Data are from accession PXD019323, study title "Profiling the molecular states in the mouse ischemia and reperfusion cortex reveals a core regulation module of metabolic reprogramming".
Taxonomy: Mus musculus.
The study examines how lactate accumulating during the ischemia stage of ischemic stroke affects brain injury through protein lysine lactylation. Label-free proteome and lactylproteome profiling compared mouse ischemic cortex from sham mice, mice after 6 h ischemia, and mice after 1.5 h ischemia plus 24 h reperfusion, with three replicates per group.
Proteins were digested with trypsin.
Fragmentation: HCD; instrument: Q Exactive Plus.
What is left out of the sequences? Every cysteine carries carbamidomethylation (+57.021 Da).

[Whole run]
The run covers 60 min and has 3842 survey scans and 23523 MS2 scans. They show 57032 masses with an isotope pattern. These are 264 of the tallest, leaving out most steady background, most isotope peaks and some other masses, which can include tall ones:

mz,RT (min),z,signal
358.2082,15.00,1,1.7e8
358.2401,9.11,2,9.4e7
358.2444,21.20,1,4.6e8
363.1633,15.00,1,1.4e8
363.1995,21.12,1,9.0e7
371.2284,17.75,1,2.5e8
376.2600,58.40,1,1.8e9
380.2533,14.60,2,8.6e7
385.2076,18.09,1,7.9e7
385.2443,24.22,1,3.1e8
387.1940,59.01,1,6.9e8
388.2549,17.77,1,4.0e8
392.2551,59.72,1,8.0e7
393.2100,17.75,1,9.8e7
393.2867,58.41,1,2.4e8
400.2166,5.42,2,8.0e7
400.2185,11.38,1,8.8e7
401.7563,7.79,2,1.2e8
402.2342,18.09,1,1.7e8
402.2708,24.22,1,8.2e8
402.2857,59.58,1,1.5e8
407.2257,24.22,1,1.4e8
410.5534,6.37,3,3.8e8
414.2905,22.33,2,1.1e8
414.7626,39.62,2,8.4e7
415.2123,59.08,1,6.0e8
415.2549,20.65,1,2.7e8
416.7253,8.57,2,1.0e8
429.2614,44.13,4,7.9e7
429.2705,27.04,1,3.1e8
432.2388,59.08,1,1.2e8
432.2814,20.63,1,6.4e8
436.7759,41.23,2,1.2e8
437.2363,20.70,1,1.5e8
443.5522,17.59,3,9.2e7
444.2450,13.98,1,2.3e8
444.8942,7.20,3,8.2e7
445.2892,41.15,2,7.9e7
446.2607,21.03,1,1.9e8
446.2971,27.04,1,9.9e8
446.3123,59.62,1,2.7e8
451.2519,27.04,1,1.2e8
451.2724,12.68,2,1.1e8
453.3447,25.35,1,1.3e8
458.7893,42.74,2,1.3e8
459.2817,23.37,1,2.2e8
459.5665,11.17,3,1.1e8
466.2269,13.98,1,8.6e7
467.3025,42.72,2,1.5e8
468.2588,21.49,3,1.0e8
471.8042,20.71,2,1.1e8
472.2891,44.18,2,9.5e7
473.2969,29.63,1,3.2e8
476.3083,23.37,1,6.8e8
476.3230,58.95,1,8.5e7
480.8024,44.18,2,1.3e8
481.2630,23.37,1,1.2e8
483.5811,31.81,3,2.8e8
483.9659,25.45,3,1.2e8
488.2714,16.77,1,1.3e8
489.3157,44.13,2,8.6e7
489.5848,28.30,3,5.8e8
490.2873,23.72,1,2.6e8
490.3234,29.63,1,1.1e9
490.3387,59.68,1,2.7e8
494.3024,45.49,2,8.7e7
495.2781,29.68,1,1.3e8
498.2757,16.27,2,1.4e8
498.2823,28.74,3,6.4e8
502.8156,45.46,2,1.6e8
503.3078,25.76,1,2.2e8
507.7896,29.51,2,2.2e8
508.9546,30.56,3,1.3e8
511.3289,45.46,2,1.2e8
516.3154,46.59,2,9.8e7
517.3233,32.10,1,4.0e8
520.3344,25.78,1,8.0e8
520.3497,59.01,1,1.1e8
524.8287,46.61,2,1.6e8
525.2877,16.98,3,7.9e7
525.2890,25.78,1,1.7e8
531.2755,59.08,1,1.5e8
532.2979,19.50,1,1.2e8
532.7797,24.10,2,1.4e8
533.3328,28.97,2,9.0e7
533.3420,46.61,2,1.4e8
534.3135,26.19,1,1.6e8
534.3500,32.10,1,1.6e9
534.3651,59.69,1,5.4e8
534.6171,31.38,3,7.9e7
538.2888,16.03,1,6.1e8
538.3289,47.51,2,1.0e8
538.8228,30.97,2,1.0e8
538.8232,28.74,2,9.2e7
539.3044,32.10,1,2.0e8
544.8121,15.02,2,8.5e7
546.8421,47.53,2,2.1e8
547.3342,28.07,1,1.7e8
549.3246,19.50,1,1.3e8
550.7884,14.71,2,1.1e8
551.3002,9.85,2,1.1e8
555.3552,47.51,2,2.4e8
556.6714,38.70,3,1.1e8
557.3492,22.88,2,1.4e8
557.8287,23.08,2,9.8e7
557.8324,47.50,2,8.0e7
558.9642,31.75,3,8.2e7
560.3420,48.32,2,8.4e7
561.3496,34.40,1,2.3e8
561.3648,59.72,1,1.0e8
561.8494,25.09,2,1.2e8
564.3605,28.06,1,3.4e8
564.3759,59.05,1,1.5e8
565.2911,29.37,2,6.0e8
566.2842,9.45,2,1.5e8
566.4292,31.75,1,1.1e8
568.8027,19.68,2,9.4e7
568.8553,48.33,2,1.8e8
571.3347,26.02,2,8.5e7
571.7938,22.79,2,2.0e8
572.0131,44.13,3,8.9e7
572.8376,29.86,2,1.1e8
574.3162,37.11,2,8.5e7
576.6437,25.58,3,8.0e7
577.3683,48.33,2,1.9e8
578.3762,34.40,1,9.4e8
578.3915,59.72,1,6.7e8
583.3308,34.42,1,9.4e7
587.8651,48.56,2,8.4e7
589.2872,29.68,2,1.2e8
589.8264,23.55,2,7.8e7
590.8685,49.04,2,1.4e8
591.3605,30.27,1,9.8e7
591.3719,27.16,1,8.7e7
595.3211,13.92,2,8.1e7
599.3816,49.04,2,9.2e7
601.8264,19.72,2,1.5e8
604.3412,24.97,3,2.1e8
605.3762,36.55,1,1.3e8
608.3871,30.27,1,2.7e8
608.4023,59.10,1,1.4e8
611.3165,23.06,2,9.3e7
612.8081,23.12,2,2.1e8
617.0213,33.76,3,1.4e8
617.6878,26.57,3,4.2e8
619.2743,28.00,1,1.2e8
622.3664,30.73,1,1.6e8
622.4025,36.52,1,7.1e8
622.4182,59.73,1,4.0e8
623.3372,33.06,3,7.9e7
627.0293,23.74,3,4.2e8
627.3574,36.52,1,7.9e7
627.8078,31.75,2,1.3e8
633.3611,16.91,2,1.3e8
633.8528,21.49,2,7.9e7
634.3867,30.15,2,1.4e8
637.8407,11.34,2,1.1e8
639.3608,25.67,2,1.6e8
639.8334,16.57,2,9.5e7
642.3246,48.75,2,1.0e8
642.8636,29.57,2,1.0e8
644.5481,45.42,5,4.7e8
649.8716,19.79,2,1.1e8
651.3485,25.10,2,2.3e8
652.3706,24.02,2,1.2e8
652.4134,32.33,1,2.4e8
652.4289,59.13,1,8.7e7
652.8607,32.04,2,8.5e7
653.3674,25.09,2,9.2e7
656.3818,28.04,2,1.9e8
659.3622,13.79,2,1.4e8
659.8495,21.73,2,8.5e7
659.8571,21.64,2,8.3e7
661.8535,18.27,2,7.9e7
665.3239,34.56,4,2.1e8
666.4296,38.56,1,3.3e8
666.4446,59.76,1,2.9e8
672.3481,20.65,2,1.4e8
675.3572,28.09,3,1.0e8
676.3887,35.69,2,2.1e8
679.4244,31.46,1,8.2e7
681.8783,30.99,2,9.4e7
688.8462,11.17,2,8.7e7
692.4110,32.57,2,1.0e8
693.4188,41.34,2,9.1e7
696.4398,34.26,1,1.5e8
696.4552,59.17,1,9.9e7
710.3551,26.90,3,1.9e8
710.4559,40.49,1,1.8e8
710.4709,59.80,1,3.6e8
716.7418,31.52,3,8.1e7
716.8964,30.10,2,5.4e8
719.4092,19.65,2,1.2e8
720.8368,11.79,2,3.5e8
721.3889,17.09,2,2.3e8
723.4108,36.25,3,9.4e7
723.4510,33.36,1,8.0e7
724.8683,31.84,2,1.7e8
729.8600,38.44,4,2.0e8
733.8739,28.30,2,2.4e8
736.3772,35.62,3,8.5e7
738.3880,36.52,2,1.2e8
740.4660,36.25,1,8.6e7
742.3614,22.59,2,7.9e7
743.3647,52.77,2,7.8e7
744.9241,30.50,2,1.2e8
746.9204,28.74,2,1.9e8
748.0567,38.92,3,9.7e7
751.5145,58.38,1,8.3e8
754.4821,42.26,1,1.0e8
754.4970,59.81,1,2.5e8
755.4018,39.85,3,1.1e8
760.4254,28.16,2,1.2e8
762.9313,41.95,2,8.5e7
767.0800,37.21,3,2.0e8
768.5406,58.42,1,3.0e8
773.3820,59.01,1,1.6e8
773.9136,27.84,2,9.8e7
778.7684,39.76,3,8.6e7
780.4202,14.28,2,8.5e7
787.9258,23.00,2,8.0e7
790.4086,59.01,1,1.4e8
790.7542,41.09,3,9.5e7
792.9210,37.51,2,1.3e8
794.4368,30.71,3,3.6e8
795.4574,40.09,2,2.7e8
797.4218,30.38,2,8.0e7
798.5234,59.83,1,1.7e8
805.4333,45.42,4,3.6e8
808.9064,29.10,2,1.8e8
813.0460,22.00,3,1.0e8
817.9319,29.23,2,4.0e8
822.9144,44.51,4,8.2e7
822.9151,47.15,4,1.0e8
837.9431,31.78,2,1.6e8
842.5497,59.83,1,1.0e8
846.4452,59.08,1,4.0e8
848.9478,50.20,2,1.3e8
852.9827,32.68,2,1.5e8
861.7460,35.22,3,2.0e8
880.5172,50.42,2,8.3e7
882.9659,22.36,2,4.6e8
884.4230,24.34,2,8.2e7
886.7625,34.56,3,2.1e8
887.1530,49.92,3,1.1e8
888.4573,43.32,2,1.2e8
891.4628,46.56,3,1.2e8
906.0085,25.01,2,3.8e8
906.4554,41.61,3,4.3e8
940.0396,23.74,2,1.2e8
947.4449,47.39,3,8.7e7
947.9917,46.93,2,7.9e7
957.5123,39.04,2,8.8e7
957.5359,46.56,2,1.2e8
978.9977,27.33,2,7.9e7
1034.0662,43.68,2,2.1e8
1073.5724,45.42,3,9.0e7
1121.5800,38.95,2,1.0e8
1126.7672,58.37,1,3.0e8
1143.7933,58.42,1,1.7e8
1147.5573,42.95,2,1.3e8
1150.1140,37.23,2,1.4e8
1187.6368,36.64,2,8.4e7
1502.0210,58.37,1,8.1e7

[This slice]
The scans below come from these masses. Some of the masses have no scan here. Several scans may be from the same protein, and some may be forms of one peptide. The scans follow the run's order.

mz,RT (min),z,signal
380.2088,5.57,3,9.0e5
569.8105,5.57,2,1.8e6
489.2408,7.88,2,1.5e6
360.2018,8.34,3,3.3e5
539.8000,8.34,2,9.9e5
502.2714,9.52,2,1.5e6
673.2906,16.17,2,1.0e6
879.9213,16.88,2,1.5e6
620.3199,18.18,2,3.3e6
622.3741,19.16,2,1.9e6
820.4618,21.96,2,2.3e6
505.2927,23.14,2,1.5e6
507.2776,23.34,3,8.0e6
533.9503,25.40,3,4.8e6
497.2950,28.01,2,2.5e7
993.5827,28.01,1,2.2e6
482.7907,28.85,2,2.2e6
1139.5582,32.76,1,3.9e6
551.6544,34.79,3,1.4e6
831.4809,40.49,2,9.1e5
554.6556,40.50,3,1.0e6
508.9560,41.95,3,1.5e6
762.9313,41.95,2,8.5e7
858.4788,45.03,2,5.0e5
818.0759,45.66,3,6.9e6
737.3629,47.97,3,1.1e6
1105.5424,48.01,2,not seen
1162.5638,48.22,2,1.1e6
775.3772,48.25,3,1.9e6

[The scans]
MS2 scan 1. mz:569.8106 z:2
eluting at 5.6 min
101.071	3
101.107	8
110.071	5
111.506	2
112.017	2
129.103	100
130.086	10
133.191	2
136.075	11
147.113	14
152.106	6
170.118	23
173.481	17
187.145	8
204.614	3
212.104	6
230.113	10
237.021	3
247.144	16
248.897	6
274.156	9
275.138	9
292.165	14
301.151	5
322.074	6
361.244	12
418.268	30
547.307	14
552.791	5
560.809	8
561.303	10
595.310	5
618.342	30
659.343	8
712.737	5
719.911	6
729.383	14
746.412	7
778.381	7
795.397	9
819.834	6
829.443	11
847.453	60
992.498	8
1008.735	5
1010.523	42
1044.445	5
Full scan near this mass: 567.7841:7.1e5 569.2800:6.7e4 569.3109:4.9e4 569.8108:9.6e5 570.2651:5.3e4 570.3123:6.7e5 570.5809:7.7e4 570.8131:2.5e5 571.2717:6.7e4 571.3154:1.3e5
Proposed peptide: KYTQAEGK[+86.0368]K (0.90)
Protein: Acylphosphatase-1 (Acyp1, P56376)
Peak identities: 101.071 immonium Q, 101.107 a1, 129.103 y1-H2O, 130.086 y1-NH3, 136.075 immonium Y, 147.113 y1, 212.104 internal TQ-H2O, 230.113 internal TQ, 274.156 y4++, 275.138 b2-NH3, 292.165 b2, 301.151 internal TQA, 361.244 y2, 418.268 y3, 547.307 y4, 560.809 parent-H2O++, 561.303 parent-NH3++, 618.342 y5, 729.383 y6-NH3, 746.412 y6, 778.381 b7, 829.443 y7-H2O, 847.453 y7, 992.498 b8, 1010.523 y8

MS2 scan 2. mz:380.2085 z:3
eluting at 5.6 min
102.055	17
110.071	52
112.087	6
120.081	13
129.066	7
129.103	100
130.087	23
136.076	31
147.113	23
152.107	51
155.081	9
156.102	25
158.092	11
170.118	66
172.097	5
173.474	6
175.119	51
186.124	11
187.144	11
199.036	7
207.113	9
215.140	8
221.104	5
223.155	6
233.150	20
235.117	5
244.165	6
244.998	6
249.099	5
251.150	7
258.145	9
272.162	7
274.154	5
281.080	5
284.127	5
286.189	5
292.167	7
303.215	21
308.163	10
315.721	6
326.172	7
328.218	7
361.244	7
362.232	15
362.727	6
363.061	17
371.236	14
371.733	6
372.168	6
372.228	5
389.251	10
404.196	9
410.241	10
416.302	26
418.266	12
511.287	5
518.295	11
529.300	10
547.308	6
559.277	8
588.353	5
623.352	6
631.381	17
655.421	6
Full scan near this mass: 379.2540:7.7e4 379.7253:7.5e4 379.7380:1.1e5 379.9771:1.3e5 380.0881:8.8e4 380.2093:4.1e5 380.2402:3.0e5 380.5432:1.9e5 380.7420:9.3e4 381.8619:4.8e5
Proposed peptide: KYTQAEGK[+86.0368]K (0.40)
Protein: Acylphosphatase-1 (Acyp1, P56376), if the peptide is right
Peak identities: 102.055 immonium E, 129.103 y1-H2O, 130.087 y1-NH3, 136.076 immonium Y, 147.113 y1, 274.154 y4++, 292.167 b2, 361.244 y2, 418.266 y3, 529.300 y4-H2O, 547.308 y4

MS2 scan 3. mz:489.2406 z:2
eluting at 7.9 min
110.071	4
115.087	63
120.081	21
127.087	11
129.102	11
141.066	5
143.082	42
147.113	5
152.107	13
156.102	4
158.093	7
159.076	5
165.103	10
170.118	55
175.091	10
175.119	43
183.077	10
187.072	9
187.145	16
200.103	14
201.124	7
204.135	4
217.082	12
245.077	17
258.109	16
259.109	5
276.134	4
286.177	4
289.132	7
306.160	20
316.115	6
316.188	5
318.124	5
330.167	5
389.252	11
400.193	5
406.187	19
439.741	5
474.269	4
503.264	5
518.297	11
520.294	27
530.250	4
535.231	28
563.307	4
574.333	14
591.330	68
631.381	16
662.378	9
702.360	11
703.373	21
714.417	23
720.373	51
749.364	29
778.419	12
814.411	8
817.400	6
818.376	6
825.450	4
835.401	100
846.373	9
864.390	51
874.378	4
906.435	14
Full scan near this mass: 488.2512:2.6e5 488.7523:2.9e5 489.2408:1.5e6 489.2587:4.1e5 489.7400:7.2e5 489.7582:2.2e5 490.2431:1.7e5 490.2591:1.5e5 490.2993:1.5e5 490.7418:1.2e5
Proposed peptide: AADEAK[+86.0368]MR (0.90)
Protein: ATP-dependent RNA helicase DHX15 (Dhx15, O35286)
Peak identities: 115.087 a2, 143.082 b2, 158.093 y1-NH3, 159.076 internal AD-CO, 175.119 y1, 187.072 internal AD, 217.082 internal DE-CO, 245.077 internal DE, 258.109 b3, 286.177 internal AK[+86.0368], 289.132 y2-NH3, 306.160 y2, 316.115 internal ADE, 503.264 y3-NH3, 520.294 y3, 530.250 internal DEAK[+86.0368], 591.330 y4, 702.360 y5-H2O, 720.373 y5, 818.376 y6-NH3, 835.401 y6, 906.435 y7

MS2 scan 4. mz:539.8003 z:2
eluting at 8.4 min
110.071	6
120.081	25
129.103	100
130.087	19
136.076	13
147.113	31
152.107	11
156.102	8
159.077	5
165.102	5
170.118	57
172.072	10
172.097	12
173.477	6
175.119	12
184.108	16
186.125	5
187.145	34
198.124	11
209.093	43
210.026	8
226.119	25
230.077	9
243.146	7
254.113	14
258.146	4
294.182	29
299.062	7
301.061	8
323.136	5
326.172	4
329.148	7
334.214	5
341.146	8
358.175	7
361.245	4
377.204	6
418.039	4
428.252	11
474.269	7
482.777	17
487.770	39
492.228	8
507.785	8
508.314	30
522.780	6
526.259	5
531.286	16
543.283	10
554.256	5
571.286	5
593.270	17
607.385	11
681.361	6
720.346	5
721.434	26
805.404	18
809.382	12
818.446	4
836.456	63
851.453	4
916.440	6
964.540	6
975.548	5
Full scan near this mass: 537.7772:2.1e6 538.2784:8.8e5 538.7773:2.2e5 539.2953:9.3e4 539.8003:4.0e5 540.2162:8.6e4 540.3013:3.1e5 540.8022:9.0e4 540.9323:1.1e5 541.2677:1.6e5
Proposed peptide: NKDNVK[+86.0368]FK (0.90)
Protein: Large ribosomal subunit protein eL38 (Rpl38, Q9JJI8)
Peak identities: 120.081 immonium F, 129.103 y1-H2O, 130.087 y1-NH3, 147.113 y1, 226.119 b2-NH3, 243.146 b2, 294.182 y2, 329.148 internal DNV, 341.146 b3-NH3, 358.175 b3, 428.252 internal NVK[+86.0368], 474.269 y7-NH3++, 482.777 y7++, 508.314 y3, 531.286 parent-NH3++, 543.283 internal DNVK[+86.0368], 554.256 b5-NH3, 571.286 b5, 607.385 y4, 721.434 y5, 818.446 y6-H2O, 836.456 y6

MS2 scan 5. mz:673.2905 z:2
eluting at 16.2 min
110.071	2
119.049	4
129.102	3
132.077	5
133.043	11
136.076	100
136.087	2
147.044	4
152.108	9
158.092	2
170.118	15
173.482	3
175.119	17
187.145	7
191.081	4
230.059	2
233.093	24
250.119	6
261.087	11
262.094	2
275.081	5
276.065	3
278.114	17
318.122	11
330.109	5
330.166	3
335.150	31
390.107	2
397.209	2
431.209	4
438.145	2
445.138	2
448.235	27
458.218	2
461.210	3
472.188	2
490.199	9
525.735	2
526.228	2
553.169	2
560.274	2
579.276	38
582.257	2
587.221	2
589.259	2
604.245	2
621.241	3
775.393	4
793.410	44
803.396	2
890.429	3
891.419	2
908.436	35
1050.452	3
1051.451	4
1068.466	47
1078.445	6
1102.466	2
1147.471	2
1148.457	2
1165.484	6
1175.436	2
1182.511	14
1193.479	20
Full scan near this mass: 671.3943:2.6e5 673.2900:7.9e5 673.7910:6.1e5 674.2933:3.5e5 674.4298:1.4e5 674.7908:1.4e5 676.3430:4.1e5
Proposed peptide: YNCDK[+86.0368]MICR (0.90)
Protein: Ubiquitin-ribosomal protein eL40 fusion protein (Uba52, P62984)
Peak identities: 133.043 immonium C(cam), 136.076 immonium Y, 158.092 y1-NH3, 175.119 y1, 250.119 a2, 261.087 b2-NH3, 275.081 internal NC, 276.065 internal CD, 278.114 b2, 318.122 y2-NH3, 330.166 internal DK[+86.0368], 335.150 y2, 390.107 internal NCD, 397.209 y5++, 431.209 y3-NH3, 438.145 b3, 448.235 y3, 461.210 internal DK[+86.0368]M, 490.199 internal CDK[+86.0368], 525.735 y7-H2O++, 526.228 y7-NH3++, 553.169 b4, 579.276 y4, 604.245 internal NCDK[+86.0368], 621.241 internal CDK[+86.0368]M, 793.410 y5, 890.429 y6-H2O, 908.436 y6, 1050.452 y7-H2O, 1051.451 y7-H2O isotope, 1068.466 y7, 1165.484 y8-NH3, 1182.511 y8

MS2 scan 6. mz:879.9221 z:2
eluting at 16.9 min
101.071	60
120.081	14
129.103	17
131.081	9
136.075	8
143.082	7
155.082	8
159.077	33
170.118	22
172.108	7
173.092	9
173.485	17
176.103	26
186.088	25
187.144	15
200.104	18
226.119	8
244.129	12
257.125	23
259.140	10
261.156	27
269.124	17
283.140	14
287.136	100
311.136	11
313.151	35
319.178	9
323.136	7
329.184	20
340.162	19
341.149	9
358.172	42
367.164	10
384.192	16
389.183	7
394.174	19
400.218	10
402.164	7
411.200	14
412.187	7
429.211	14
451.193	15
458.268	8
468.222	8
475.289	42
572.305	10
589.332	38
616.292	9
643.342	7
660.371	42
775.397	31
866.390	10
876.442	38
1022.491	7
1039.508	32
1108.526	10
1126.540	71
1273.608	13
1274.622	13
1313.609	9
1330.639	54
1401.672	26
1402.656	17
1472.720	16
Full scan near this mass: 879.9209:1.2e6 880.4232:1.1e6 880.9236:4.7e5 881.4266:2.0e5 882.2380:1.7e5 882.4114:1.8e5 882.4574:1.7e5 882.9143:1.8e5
Proposed peptide: TGQAAGFSYTDANK[+86.0368]NK (0.90)
Protein: Cytochrome c, somatic (Cycs, P62897)
Peak identities: 101.071 immonium Q, 120.081 immonium F, 129.103 y1-H2O, 131.081 a2, 136.075 immonium Y, 143.082 internal AA, 159.077 b2, 172.108 internal QA-CO, 186.088 internal GQ, 200.104 internal QA, 244.129 y2-NH3, 257.125 internal GQA, 259.140 a3, 261.156 y2, 269.124 b3-H2O, 287.136 b3, 329.184 internal NK[+86.0368], 340.162 b4-H2O, 341.149 b4-NH3, 358.172 b4, 400.218 internal ANK[+86.0368], 402.164 internal TDAN, 411.200 b5-H2O, 412.187 b5-NH3, 429.211 b5, 468.222 b6-H2O, 475.289 y3, 572.305 y4-NH3, 589.332 y4, 643.342 y5-NH3, 660.371 y5, 775.397 y6, 876.442 y7, 1022.491 y8-NH3, 1039.508 y8, 1108.526 y9-H2O, 1126.540 y9, 1273.608 y10, 1274.622 y10 isotope, 1313.609 y11-NH3, 1330.639 y11, 1401.672 y12

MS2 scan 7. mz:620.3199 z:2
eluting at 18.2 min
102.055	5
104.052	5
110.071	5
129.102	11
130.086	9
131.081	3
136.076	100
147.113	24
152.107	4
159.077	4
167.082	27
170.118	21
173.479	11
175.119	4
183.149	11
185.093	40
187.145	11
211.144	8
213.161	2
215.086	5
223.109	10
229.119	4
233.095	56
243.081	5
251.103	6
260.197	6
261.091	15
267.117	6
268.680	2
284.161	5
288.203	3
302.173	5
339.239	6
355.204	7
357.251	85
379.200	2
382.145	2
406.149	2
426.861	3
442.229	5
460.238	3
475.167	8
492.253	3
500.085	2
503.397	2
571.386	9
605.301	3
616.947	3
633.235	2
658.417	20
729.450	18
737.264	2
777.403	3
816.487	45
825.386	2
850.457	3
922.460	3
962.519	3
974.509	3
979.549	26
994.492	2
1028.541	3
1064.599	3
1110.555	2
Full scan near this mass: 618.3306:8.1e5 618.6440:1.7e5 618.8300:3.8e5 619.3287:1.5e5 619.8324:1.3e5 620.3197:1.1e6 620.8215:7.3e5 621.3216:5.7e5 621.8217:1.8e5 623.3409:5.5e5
Proposed peptide: EMYSASK[+86.0368]PLK (0.90)
Protein: Adenosylhomocysteinase (Ahcy, P50247)
Peak identities: 102.055 a1, 104.052 immonium M, 129.102 y1-H2O, 130.086 y1-NH3, 131.081 internal SA-CO, 136.076 immonium Y, 147.113 y1, 159.077 internal SA, 183.149 internal PL-CO, 211.144 internal PL, 223.109 internal YS-CO, 233.095 a2, 243.081 b2-H2O, 251.103 internal YS, 260.197 y2, 261.091 b2, 284.161 internal SK[+86.0368]-H2O, 302.173 internal SK[+86.0368], 339.239 y3-H2O, 357.251 y3, 382.145 internal MYS, 406.149 b3-H2O, 571.386 y4, 658.417 y5, 729.450 y6, 816.487 y7, 962.519 y8-NH3, 979.549 y8

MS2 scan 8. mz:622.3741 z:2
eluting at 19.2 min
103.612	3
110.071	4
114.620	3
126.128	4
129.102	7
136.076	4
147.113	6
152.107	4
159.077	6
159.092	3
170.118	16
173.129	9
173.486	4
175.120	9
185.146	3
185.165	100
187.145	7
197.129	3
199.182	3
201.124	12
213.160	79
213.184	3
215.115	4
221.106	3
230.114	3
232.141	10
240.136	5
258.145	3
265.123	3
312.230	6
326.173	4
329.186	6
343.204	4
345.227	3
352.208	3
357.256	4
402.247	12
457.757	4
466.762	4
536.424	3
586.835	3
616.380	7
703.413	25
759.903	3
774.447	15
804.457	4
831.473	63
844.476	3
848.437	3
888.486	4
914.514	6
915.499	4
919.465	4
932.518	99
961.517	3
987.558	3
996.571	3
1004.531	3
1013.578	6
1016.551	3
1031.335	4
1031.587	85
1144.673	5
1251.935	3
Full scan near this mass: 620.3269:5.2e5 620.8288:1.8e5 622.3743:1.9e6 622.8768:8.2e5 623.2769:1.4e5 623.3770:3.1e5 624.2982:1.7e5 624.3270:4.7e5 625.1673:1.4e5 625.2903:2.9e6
Proposed peptide: VIVTGASK[+86.0368]GIGR (0.90)
Protein: 11-beta-hydroxysteroid dehydrogenase 1 (Hsd11b1, P50172)
Peak identities: 159.077 internal TG, 173.129 internal VT-CO, 175.120 y1, 185.165 a2, 201.124 internal VT, 213.160 b2, 215.115 y2-NH3, 230.114 internal TGA, 232.141 y2, 240.136 internal VTG-H2O, 258.145 internal VTG, 312.230 b3, 329.186 internal VTGA, 343.204 y6-H2O++, 345.227 y3, 352.208 y6++, 402.247 y4, 457.757 y9-H2O++, 466.762 y9++, 616.380 y5, 703.413 y6, 774.447 y7, 831.473 y8, 914.514 y9-H2O, 915.499 y9-NH3, 932.518 y9, 1013.578 y10-H2O, 1031.587 y10, 1144.673 y11

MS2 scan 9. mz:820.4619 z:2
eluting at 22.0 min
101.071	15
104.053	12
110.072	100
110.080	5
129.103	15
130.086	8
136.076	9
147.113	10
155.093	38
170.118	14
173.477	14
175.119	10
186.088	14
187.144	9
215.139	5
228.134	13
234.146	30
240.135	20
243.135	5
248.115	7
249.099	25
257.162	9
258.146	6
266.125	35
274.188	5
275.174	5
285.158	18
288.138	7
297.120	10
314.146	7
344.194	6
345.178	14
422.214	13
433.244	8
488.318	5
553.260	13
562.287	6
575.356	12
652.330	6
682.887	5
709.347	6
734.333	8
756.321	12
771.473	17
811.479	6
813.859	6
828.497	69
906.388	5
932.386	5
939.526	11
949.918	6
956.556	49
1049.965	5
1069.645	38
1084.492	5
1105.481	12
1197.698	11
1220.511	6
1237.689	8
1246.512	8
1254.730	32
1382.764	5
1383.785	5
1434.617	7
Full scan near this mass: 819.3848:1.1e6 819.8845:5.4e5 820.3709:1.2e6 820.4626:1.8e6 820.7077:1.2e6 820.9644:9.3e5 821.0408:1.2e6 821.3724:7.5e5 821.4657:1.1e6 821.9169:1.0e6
Proposed peptide: GTVQGQLQGPVSK[+86.0368]VR (0.90)
Protein: Acylphosphatase-1 (Acyp1, P56376)
Peak identities: 101.071 immonium Q, 175.119 y1, 240.135 b3-H2O, 257.162 y2-NH3, 258.146 b3, 274.188 y2, 285.158 internal VQG, 314.146 internal QGQ, 488.318 y3, 575.356 y4, 682.887 y12-H2O++, 771.473 y6, 811.479 y7-NH3, 828.497 y7, 939.526 y8-NH3, 956.556 y8, 1069.645 y9, 1197.698 y10, 1237.689 y11-NH3, 1254.730 y11, 1382.764 y12

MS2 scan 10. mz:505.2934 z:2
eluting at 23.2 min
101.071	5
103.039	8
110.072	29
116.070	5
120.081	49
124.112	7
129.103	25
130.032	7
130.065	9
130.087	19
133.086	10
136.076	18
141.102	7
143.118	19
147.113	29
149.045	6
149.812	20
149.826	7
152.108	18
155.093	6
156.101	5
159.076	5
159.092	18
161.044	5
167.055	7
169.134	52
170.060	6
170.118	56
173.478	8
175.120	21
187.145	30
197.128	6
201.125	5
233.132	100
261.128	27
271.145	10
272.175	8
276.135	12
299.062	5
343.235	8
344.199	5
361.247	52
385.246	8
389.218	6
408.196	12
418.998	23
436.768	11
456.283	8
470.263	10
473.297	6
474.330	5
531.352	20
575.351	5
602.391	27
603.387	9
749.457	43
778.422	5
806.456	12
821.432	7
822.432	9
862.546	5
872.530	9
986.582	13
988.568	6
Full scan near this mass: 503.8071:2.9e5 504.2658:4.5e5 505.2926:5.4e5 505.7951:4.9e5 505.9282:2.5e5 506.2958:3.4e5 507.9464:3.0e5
Proposed peptide: M[+15.9949]IFAGIK[+86.0368]K (0.90)
Protein: Cytochrome c, somatic (Cycs, P62897) (or a close relative)
Peak identities: 120.081 immonium F, 129.103 y1-H2O, 130.087 y1-NH3, 147.113 y1, 197.128 b2-CH4SO, 233.132 a2, 261.128 b2, 276.135 internal FAG, 343.235 y2-H2O, 344.199 b3-CH4SO, 361.247 y2, 385.246 internal GIK[+86.0368], 389.218 internal IFAG, 408.196 b3, 456.283 internal AGIK[+86.0368], 473.297 parent-CH4SO++, 474.330 y3, 531.352 y4, 602.391 y5, 749.457 y6, 862.546 y7

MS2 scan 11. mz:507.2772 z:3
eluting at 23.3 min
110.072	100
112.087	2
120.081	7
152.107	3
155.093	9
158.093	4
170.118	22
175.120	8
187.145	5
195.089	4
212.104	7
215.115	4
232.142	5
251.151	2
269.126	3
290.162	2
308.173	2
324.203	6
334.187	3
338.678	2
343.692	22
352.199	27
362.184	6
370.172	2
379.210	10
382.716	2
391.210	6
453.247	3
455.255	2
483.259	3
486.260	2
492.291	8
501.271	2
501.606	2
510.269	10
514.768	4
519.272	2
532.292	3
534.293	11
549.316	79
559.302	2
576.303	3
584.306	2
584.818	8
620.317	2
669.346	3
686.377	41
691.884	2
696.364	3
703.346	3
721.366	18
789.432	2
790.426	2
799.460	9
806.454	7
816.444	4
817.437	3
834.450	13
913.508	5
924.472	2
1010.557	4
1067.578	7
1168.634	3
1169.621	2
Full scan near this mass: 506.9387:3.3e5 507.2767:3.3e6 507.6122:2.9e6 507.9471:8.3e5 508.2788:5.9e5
Proposed peptide: HK[+86.0368]TGPNLHGLFGR (0.90)
Protein: Cytochrome c, somatic (Cycs, P62897)
Peak identities: 110.072 immonium H, 112.087 immonium R-NH3, 120.081 immonium F, 158.093 y1-NH3, 175.120 y1, 195.089 internal HG, 212.104 internal PN, 215.115 y2-NH3, 232.142 y2, 251.151 internal LH, 269.126 internal GPN, 308.173 internal LHG, 324.203 a2, 334.187 b2-H2O, 343.692 y6++, 352.199 b2, 362.184 y3-NH3, 370.172 internal TGPN, 379.210 y3, 453.247 b3, 486.260 b8++, 492.291 y4, 501.271 parent-H2O+++, 501.606 parent-NH3+++, 510.269 b4, 514.768 b9++, 519.272 internal PNLHG, 532.292 y5-NH3, 534.293 y10++, 549.316 y5, 576.303 y11-NH3++, 584.818 y11++, 669.346 y6-NH3, 686.377 y6, 691.884 y12++, 721.366 b6, 799.460 y7, 806.454 a7, 816.444 b7-H2O, 834.450 b7, 913.508 y8, 1010.557 y9, 1067.578 y10, 1168.634 y11

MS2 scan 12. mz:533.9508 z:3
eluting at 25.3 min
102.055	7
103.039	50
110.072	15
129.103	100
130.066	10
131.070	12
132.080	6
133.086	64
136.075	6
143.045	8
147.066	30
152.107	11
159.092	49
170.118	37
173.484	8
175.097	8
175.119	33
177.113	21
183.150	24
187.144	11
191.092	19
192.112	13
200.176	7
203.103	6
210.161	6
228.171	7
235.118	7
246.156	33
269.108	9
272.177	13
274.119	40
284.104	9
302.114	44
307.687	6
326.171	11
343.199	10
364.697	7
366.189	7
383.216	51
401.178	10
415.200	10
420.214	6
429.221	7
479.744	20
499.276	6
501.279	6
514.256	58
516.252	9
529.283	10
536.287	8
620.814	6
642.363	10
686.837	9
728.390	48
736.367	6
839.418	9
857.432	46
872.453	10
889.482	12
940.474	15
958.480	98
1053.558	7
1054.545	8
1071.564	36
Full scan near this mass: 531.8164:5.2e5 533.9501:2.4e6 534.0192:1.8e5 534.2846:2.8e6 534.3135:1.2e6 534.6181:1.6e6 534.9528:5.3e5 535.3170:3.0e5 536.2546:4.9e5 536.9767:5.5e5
Proposed peptide: KVDWLTEK[+86.0368]MHAR (0.90)
Protein: Eukaryotic initiation factor 4A-II (Eif4a2, P10630) (or a close relative)
Peak identities: 102.055 immonium E, 110.072 immonium H, 159.092 immonium W, 175.119 y1, 192.112 y3++, 200.176 a2, 210.161 b2-H2O, 228.171 b2, 246.156 y2, 269.108 internal MH, 274.119 internal DW-CO, 302.114 internal DW, 326.171 b3-NH3, 343.199 b3, 364.697 y5++, 366.189 y3-NH3, 383.216 y3, 415.200 internal DWL, 420.214 y6-H2O++, 429.221 y6++, 479.744 y7++, 514.256 y4, 529.283 b4, 536.287 y8++, 620.814 y9-NH3++, 642.363 b5, 686.837 y10++, 728.390 y5, 736.367 y11++, 839.418 y6-H2O, 857.432 y6, 872.453 b7, 940.474 y7-H2O, 958.480 y7, 1053.558 y8-H2O, 1054.545 y8-NH3, 1071.564 y8

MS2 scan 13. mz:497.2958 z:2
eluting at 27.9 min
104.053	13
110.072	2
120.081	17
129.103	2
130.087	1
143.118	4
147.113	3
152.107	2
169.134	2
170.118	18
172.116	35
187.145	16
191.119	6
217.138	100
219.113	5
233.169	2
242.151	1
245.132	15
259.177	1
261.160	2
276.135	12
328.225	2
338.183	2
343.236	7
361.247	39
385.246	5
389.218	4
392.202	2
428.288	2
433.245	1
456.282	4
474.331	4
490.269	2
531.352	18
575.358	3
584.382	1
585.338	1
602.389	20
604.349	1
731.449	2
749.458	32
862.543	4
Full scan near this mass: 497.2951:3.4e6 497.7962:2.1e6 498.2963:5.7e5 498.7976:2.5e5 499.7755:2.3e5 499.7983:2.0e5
Against scan 10, this peptide measures about 16.00 Da lighter. Recurring here: scan 10's y1, y2, y3, y4, y5, y6 and y7. Shifted by that mass: scan 10's b2 to 245.132, b3 to 392.202.
Proposed peptide: MIFAGIK[+86.0368]K (0.90)
Protein: Cytochrome c, somatic (Cycs, P62897) (or a close relative)
Peak identities: 104.053 immonium M, 120.081 immonium F, 129.103 y1-H2O, 130.087 y1-NH3, 147.113 y1, 191.119 internal FA-CO, 217.138 a2, 219.113 internal FA, 242.151 internal AGI, 245.132 b2, 261.160 internal IF, 276.135 internal FAG, 328.225 internal IK[+86.0368], 343.236 y2-H2O, 361.247 y2, 385.246 internal GIK[+86.0368], 389.218 internal IFAG, 392.202 b3, 456.282 internal AGIK[+86.0368], 474.331 y3, 531.352 y4, 602.389 y5, 749.458 y6, 862.543 y7

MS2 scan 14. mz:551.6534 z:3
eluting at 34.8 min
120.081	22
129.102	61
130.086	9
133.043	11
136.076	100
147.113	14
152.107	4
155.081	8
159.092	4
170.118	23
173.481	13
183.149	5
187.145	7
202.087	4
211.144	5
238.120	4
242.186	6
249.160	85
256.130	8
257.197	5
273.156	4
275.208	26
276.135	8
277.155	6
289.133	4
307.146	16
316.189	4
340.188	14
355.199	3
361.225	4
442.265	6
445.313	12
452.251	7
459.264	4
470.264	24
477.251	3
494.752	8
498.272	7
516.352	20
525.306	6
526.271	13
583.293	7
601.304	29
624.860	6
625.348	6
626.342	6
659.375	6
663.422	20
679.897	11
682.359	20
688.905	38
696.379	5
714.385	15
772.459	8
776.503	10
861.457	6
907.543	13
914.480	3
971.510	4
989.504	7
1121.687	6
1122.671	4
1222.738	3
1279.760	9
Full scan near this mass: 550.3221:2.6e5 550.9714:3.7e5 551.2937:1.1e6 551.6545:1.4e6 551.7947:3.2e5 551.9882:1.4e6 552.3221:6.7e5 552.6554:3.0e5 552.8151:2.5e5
Proposed peptide: YIPGTK[+86.0368]MIFAGIKK (0.90)
Protein: Cytochrome c, somatic (Cycs, P62897) (or a close relative)
Peak identities: 120.081 immonium F, 129.102 y1-H2O, 130.086 y1-NH3, 136.076 immonium Y, 147.113 y1, 155.081 internal PG, 183.149 internal IP-CO, 211.144 internal IP, 238.120 internal PGT-H2O, 242.186 internal IK, 249.160 a2, 256.130 internal PGT, 257.197 y2-H2O, 275.208 y2, 276.135 internal FAG, 277.155 b2, 316.189 internal TK[+86.0368], 445.313 y4, 459.264 internal K[+86.0368]MI, 470.264 internal PGTK[+86.0368], 516.352 y5, 601.304 internal PGTK[+86.0368]M, 663.422 y6, 679.897 y12-H2O++, 688.905 y12++, 714.385 internal PGTK[+86.0368]MI, 776.503 y7, 907.543 y8, 1121.687 y9, 1222.738 y10, 1279.760 y11

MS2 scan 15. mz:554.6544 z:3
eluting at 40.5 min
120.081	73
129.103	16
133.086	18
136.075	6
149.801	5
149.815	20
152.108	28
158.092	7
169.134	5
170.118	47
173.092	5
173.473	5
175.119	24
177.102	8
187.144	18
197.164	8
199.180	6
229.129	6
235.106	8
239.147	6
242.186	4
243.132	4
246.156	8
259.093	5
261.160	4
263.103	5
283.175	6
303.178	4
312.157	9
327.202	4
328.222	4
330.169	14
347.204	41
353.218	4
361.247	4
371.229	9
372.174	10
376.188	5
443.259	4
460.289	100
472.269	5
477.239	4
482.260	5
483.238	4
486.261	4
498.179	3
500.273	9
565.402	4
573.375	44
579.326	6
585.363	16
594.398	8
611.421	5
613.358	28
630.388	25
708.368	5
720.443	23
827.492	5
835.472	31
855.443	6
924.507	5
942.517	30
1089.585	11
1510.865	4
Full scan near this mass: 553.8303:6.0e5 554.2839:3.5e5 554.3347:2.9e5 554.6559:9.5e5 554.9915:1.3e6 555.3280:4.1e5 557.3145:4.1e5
Proposed peptide: KIEEIK[+86.0368]DFLLTAR (0.90)
Protein: Large ribosomal subunit protein eL38 (Rpl38, Q9JJI8)
Peak identities: 120.081 immonium F, 158.092 y1-NH3, 173.092 internal TA, 175.119 y1, 229.129 y2-NH3, 235.106 internal DF-CO, 242.186 b2, 243.132 internal IE, 246.156 y2, 259.093 internal EE, 261.160 internal FL, 263.103 internal DF, 328.222 internal IK[+86.0368], 330.169 internal K[+86.0368]D, 347.204 y3, 353.218 b3-H2O, 371.229 b3, 372.174 internal IEE, 376.188 internal DFL, 443.259 y4-NH3, 460.289 y4, 477.239 internal K[+86.0368]DF, 482.260 b4-H2O, 500.273 b4, 573.375 y5, 585.363 a5, 613.358 b5, 720.443 y6, 827.492 b6, 835.472 y7, 924.507 b7-H2O, 942.517 b7, 1089.585 b8

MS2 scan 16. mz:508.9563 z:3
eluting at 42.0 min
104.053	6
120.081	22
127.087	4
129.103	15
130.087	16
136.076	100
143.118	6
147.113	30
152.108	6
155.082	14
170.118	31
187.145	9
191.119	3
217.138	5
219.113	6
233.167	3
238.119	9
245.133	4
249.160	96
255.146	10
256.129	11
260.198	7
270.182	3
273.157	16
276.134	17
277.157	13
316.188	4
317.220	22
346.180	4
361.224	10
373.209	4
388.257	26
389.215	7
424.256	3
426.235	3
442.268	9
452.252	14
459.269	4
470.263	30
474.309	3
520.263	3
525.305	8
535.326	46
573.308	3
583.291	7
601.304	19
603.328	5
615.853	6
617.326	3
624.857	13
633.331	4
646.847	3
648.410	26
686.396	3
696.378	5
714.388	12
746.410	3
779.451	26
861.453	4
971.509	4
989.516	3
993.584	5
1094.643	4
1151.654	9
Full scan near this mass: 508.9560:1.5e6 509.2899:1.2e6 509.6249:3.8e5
Relative to scan 14, the neutral mass is about 128.09 Da lighter. Shared peaks include scan 14's b2 and y1. Shifted by that mass: that scan's y4 to 317.220 (y3 here), y5 to 388.257 (y4 here), y6 to 535.326 (y5 here), y7 to 648.410 (y6 here), y8 to 779.451 (y7 here).
Proposed peptide: YIPGTK[+86.0368]MIFAGIK (0.90)
Protein: Cytochrome c, somatic (Cycs, P62897) (or a close relative)
Peak identities: 104.053 immonium M, 120.081 immonium F, 127.087 internal PG-CO, 129.103 y1-H2O, 130.087 y1-NH3, 136.076 immonium Y, 147.113 y1, 155.082 internal PG, 191.119 internal FA-CO, 217.138 internal MI-CO, 219.113 internal FA, 238.119 internal PGT-H2O, 245.133 internal MI, 249.160 a2, 256.129 internal PGT, 260.198 y2, 276.134 internal FAG, 277.157 b2, 316.188 internal TK[+86.0368], 317.220 y3, 346.180 internal K[+86.0368]M, 373.209 internal GTK[+86.0368], 388.257 y4, 459.269 internal K[+86.0368]MI, 470.263 internal PGTK[+86.0368], 535.326 y5, 601.304 internal PGTK[+86.0368]M, 615.853 y11-H2O++, 624.857 y11++, 633.331 b11++, 648.410 y6, 714.388 internal PGTK[+86.0368]MI, 746.410 b6, 779.451 y7, 993.584 y8, 1151.654 y10

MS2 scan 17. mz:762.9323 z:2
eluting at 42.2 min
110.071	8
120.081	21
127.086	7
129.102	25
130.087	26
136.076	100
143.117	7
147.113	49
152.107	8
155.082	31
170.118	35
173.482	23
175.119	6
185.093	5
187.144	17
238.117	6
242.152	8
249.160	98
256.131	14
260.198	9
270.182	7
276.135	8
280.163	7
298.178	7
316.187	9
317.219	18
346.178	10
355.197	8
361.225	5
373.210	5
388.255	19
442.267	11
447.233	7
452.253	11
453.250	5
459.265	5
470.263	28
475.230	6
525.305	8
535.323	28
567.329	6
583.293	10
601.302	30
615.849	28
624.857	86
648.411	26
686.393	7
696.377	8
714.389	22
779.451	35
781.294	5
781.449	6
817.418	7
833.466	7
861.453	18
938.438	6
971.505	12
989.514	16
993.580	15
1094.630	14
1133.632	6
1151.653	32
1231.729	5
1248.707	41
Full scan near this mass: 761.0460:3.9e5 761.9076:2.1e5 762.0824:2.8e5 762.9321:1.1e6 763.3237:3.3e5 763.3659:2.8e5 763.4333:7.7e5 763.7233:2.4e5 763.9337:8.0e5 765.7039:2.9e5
The same neutral mass as scan 16, at another charge and at about the same time. The peaks in common include that scan's y3, y4, y5, y6, y7, y8, y10 and y11++.
Proposed peptide: YIPGTK[+86.0368]MIFAGIK (0.90)
Protein: Cytochrome c, somatic (Cycs, P62897) (or a close relative)
Peak identities: 120.081 immonium F, 127.086 internal PG-CO, 129.102 y1-H2O, 130.087 y1-NH3, 136.076 immonium Y, 147.113 y1, 155.082 internal PG, 238.117 internal PGT-H2O, 242.152 internal AGI, 249.160 a2, 256.131 internal PGT, 260.198 y2, 276.135 internal FAG, 298.178 internal TK[+86.0368]-H2O, 316.187 internal TK[+86.0368], 317.219 y3, 346.178 internal K[+86.0368]M, 355.197 internal GTK[+86.0368]-H2O, 373.210 internal GTK[+86.0368], 388.255 y4, 459.265 internal K[+86.0368]MI, 470.263 internal PGTK[+86.0368], 535.323 y5, 567.329 y10-H2O++, 601.302 internal PGTK[+86.0368]M, 615.849 y11-H2O++, 624.857 y11++, 648.411 y6, 714.389 internal PGTK[+86.0368]MI, 779.451 y7, 993.580 y8, 1094.630 y9, 1133.632 y10-H2O, 1151.653 y10, 1248.707 y11

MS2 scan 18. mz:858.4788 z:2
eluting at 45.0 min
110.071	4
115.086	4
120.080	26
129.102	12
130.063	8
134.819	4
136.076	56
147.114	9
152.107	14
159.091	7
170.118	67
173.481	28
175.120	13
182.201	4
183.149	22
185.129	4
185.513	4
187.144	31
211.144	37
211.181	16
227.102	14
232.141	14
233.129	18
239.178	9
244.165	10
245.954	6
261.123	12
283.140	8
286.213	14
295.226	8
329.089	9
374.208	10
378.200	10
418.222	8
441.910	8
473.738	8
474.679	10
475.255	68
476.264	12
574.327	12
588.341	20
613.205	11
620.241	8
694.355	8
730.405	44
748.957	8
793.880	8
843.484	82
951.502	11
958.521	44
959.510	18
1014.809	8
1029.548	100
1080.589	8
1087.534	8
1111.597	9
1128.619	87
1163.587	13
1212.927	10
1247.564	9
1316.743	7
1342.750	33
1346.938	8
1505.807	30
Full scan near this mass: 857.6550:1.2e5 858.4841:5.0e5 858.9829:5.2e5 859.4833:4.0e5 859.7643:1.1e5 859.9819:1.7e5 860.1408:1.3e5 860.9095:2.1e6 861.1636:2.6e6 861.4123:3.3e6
Proposed peptide: LPYK[+86.0368]VADIGLAAWGR (0.90)
Protein: Adenosylhomocysteinase (Ahcy, P50247)
Peak identities: 136.076 immonium Y, 159.091 immonium W, 175.120 y1, 183.149 a2, 185.129 internal LA, 211.144 b2, 232.141 y2, 233.129 internal PY-CO, 261.123 internal PY, 374.208 b3, 418.222 y3, 475.255 internal PYK[+86.0368], 574.327 internal PYK[+86.0368]V, 588.341 b4, 730.405 y7, 843.484 y8, 958.521 y9, 1029.548 y10, 1111.597 y11-NH3, 1128.619 y11, 1342.750 y12, 1505.807 y13

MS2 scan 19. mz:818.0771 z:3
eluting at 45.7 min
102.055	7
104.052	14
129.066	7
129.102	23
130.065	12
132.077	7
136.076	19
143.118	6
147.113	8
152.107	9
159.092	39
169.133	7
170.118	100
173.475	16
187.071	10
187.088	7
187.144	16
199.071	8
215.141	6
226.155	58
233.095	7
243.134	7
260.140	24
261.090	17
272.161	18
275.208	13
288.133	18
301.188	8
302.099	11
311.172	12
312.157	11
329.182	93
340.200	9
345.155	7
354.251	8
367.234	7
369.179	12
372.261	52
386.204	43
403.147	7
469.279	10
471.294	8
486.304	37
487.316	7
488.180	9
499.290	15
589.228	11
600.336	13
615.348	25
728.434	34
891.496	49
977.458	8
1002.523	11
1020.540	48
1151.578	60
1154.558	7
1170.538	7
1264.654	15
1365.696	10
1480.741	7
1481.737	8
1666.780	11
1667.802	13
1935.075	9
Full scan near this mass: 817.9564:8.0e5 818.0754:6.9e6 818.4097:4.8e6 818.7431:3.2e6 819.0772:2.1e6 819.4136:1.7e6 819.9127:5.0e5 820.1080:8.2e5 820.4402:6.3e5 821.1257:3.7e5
Proposed peptide: NK[+86.0368]GITWGEDTLMEYLENPKK (0.90)
Protein: Cytochrome c, somatic (Cycs, P62897)
Peak identities: 102.055 immonium E, 104.052 immonium M, 129.102 y1-H2O, 136.076 immonium Y, 147.113 y1, 159.092 immonium W, 187.071 internal GE, 187.144 internal IT-CO, 215.141 internal IT, 226.155 internal PK, 233.095 internal ME-CO, 243.134 internal LE, 260.140 internal TW-CO, 261.090 internal ME, 272.161 internal K[+86.0368]G, 275.208 y2, 288.133 internal TW, 301.188 a2, 302.099 internal GED, 311.172 b2-H2O, 312.157 b2-NH3, 329.182 b2, 340.200 internal NPK, 345.155 internal TWG, 354.251 y3-H2O, 369.179 b3-NH3, 372.261 y3, 386.204 b3, 403.147 internal GEDT, 469.279 y4-NH3, 471.294 a4, 486.304 y4, 488.180 internal WGED, 499.290 b4, 600.336 b5, 615.348 y5, 728.434 y6, 891.496 y7, 977.458 y16++, 1002.523 y8-H2O, 1020.540 y8, 1151.578 y9, 1170.538 b10-H2O, 1264.654 y10, 1365.696 y11, 1480.741 y12, 1481.737 y12 isotope, 1666.780 y14

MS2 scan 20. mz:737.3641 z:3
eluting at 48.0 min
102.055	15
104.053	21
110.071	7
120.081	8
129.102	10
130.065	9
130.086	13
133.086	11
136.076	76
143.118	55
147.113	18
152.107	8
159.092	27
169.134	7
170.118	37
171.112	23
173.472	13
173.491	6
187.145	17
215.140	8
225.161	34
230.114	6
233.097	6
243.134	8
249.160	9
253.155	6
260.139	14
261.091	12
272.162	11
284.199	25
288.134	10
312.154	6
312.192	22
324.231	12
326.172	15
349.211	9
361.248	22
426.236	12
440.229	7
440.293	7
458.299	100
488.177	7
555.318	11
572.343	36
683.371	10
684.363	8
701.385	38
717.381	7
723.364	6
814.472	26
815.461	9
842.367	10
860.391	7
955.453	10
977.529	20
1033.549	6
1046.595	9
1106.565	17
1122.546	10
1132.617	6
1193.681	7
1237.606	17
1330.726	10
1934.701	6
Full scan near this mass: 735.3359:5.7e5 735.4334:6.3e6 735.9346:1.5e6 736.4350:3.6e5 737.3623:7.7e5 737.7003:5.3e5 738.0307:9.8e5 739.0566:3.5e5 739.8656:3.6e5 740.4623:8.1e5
Proposed peptide: GITWGEDTLMEYLENPK[+86.0368]K (0.90)
Protein: Cytochrome c, somatic (Cycs, P62897)
Peak identities: 102.055 immonium E, 104.053 immonium M, 129.102 y1-H2O, 130.086 y1-NH3, 136.076 immonium Y, 143.118 a2, 147.113 y1, 159.092 immonium W, 171.112 b2, 187.145 internal IT-CO, 215.140 internal IT, 233.097 internal ME-CO, 243.134 internal LE, 260.139 internal TW-CO, 261.091 internal ME, 272.162 b3, 284.199 internal PK[+86.0368]-CO, 288.134 internal TW, 312.192 internal PK[+86.0368], 361.248 y2, 426.236 internal NPK[+86.0368], 440.229 b4-H2O, 458.299 y3, 488.177 internal WGED, 555.318 y4-NH3, 572.343 y4, 683.371 y5-H2O, 684.363 y5-NH3, 701.385 y5, 717.381 y11-H2O++, 814.472 y6, 842.367 b8-H2O, 860.391 b8, 955.453 b9-H2O, 977.529 y7, 1106.565 y8, 1237.606 y9

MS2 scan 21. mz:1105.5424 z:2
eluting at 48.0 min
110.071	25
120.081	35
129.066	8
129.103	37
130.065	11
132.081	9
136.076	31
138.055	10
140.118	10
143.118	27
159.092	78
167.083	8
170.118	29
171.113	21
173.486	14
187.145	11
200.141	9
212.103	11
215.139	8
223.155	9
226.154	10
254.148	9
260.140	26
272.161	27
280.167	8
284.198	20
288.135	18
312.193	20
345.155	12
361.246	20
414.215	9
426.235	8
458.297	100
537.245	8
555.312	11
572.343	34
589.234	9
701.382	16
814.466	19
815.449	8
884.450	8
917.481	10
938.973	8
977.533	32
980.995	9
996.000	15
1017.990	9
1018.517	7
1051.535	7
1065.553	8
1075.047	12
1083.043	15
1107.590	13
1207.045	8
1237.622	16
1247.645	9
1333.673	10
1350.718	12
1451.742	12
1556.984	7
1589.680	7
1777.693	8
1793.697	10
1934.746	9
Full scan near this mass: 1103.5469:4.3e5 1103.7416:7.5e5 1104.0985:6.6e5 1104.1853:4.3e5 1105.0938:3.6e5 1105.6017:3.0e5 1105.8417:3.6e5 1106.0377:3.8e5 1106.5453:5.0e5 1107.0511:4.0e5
Same neutral mass as scan 20, in a different charge state and at about the same time. Shared peaks include scan 20's b3, y2, y3, y4, y5, y6, y7 and y9.
Proposed peptide: GITWGEDTLMEYLENPK[+86.0368]K (0.85)
Protein: Cytochrome c, somatic (Cycs, P62897)
Peak identities: 129.103 y1-H2O, 136.076 immonium Y, 143.118 a2, 159.092 immonium W, 171.113 b2, 187.145 internal IT-CO, 212.103 internal NP, 215.139 internal IT, 254.148 b3-H2O, 260.140 internal TW-CO, 272.161 b3, 284.198 internal PK[+86.0368]-CO, 288.135 internal TW, 312.193 internal PK[+86.0368], 345.155 internal TWG, 361.246 y2, 426.235 internal NPK[+86.0368], 458.297 y3, 555.312 y4-NH3, 572.343 y4, 701.382 y5, 814.466 y6, 977.533 y7, 1237.622 y9, 1333.673 y10-NH3, 1350.718 y10, 1451.742 y11

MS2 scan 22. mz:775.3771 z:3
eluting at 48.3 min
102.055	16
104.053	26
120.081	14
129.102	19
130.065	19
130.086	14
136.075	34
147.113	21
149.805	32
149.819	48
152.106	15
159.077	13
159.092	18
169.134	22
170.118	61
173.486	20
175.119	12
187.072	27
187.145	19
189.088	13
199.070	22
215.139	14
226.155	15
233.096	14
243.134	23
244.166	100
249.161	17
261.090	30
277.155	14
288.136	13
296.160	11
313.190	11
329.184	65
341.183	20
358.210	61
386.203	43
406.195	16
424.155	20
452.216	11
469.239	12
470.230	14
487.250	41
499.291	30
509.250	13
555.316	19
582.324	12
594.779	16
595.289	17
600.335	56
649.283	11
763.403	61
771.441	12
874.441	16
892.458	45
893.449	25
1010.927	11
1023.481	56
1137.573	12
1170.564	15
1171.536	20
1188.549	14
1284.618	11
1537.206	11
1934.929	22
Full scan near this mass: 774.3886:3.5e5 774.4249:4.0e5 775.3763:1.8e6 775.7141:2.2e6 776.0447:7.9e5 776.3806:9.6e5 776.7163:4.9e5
Compared with scan 19, this peptide measures about 128.10 Da lighter. The peaks in common include that scan's b2, b3, b4, b5 and y1. Moved by the same mass: that scan's y3 to 244.166 (y2 here), y4 to 358.210 (y3 here), y5 to 487.250 (y4 here), y7 to 763.403 (y6 here), y9 to 1023.481 (y8 here).
Proposed peptide: NK[+86.0368]GITWGEDTLMEYLENPK (0.90)
Protein: Cytochrome c, somatic (Cycs, P62897)
Peak identities: 102.055 immonium E, 104.053 immonium M, 129.102 y1-H2O, 130.086 y1-NH3, 136.075 immonium Y, 147.113 y1, 159.077 internal GE-CO, 159.092 immonium W, 187.072 internal GE, 187.145 internal IT-CO, 215.139 internal IT, 226.155 y2-H2O, 233.096 internal ME-CO, 243.134 internal LE, 244.166 y2, 249.161 internal YL-CO, 261.090 internal ME, 277.155 internal YL, 288.136 internal TW, 329.184 b2, 341.183 y3-NH3, 358.210 y3, 386.203 b3, 406.195 internal EYL, 424.155 internal MEY, 469.239 y4-H2O, 470.230 y4-NH3, 487.250 y4, 499.291 b4, 582.324 b5-H2O, 594.779 b10++, 600.335 b5, 763.403 y6, 874.441 y7-H2O, 1023.481 y8, 1171.536 b10-NH3, 1188.549 b10, 1284.618 b11-NH3

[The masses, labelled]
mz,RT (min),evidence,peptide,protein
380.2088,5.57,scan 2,KYTQAEGK[+86.0368]K (only a guess),"Acyp1, if the peptide is right"
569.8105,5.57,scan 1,KYTQAEGK[+86.0368]K,Acyp1
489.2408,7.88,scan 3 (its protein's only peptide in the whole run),AADEAK[+86.0368]MR,Dhx15 (rests on one peptide)
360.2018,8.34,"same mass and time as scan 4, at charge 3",NKDNVK[+86.0368]FK,Rpl38
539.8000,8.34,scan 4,NKDNVK[+86.0368]FK,Rpl38
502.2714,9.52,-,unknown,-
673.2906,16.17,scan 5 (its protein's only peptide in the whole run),YNCDK[+86.0368]MICR,Uba52 (rests on one peptide)
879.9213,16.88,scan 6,TGQAAGFSYTDANK[+86.0368]NK,Cycs
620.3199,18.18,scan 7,EMYSASK[+86.0368]PLK,Ahcy
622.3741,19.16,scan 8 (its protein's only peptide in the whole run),VIVTGASK[+86.0368]GIGR,Hsd11b1 (rests on one peptide)
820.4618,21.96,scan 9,GTVQGQLQGPVSK[+86.0368]VR,Acyp1
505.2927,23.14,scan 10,M[+15.9949]IFAGIK[+86.0368]K,Cycs (or a close relative)
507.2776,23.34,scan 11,HK[+86.0368]TGPNLHGLFGR,Cycs
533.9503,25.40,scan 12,KVDWLTEK[+86.0368]MHAR,Eif4a2 (or a close relative)
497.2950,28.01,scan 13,MIFAGIK[+86.0368]K,Cycs (or a close relative)
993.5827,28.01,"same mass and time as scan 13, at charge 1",MIFAGIK[+86.0368]K,Cycs (or a close relative)
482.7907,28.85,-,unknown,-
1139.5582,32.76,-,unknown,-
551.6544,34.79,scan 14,YIPGTK[+86.0368]MIFAGIKK,Cycs (or a close relative)
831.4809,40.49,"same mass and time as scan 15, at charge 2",KIEEIK[+86.0368]DFLLTAR,Rpl38
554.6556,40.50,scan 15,KIEEIK[+86.0368]DFLLTAR,Rpl38
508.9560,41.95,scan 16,YIPGTK[+86.0368]MIFAGIK,Cycs (or a close relative)
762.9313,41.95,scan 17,YIPGTK[+86.0368]MIFAGIK,Cycs (or a close relative)
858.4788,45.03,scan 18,LPYK[+86.0368]VADIGLAAWGR,Ahcy
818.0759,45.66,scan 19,NK[+86.0368]GITWGEDTLMEYLENPKK,Cycs
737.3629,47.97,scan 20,GITWGEDTLMEYLENPK[+86.0368]K,Cycs
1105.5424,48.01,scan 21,GITWGEDTLMEYLENPK[+86.0368]K,Cycs
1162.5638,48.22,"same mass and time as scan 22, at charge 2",NK[+86.0368]GITWGEDTLMEYLENPK,Cycs
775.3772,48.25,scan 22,NK[+86.0368]GITWGEDTLMEYLENPK,Cycs

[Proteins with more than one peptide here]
- Scans 1 and 9: 2 peptides of Acylphosphatase-1 (Acyp1, P56376). These scans cover residues 25-33 and 46-60 of its 99 residues. Scan 2 may belong here too.
- Scans 4 and 15: 2 peptides of Large ribosomal subunit protein eL38 (Rpl38, Q9JJI8). These scans cover residues 4-16 and 28-35 of its 70 residues.
- Scans 6, 10, 11, 13, 14, 16, 17, 19, 20, 21 and 22: 8 peptides of Cytochrome c, somatic (Cycs, P62897). These scans cover residues 27-39 and 41-88 of its 105 residues. 3 of the peptides could also come from a close relative.
- Scans 7 and 18: 2 peptides of Adenosylhomocysteinase (Ahcy, P50247). These scans cover residues 5-19 and 37-46 of its 432 residues.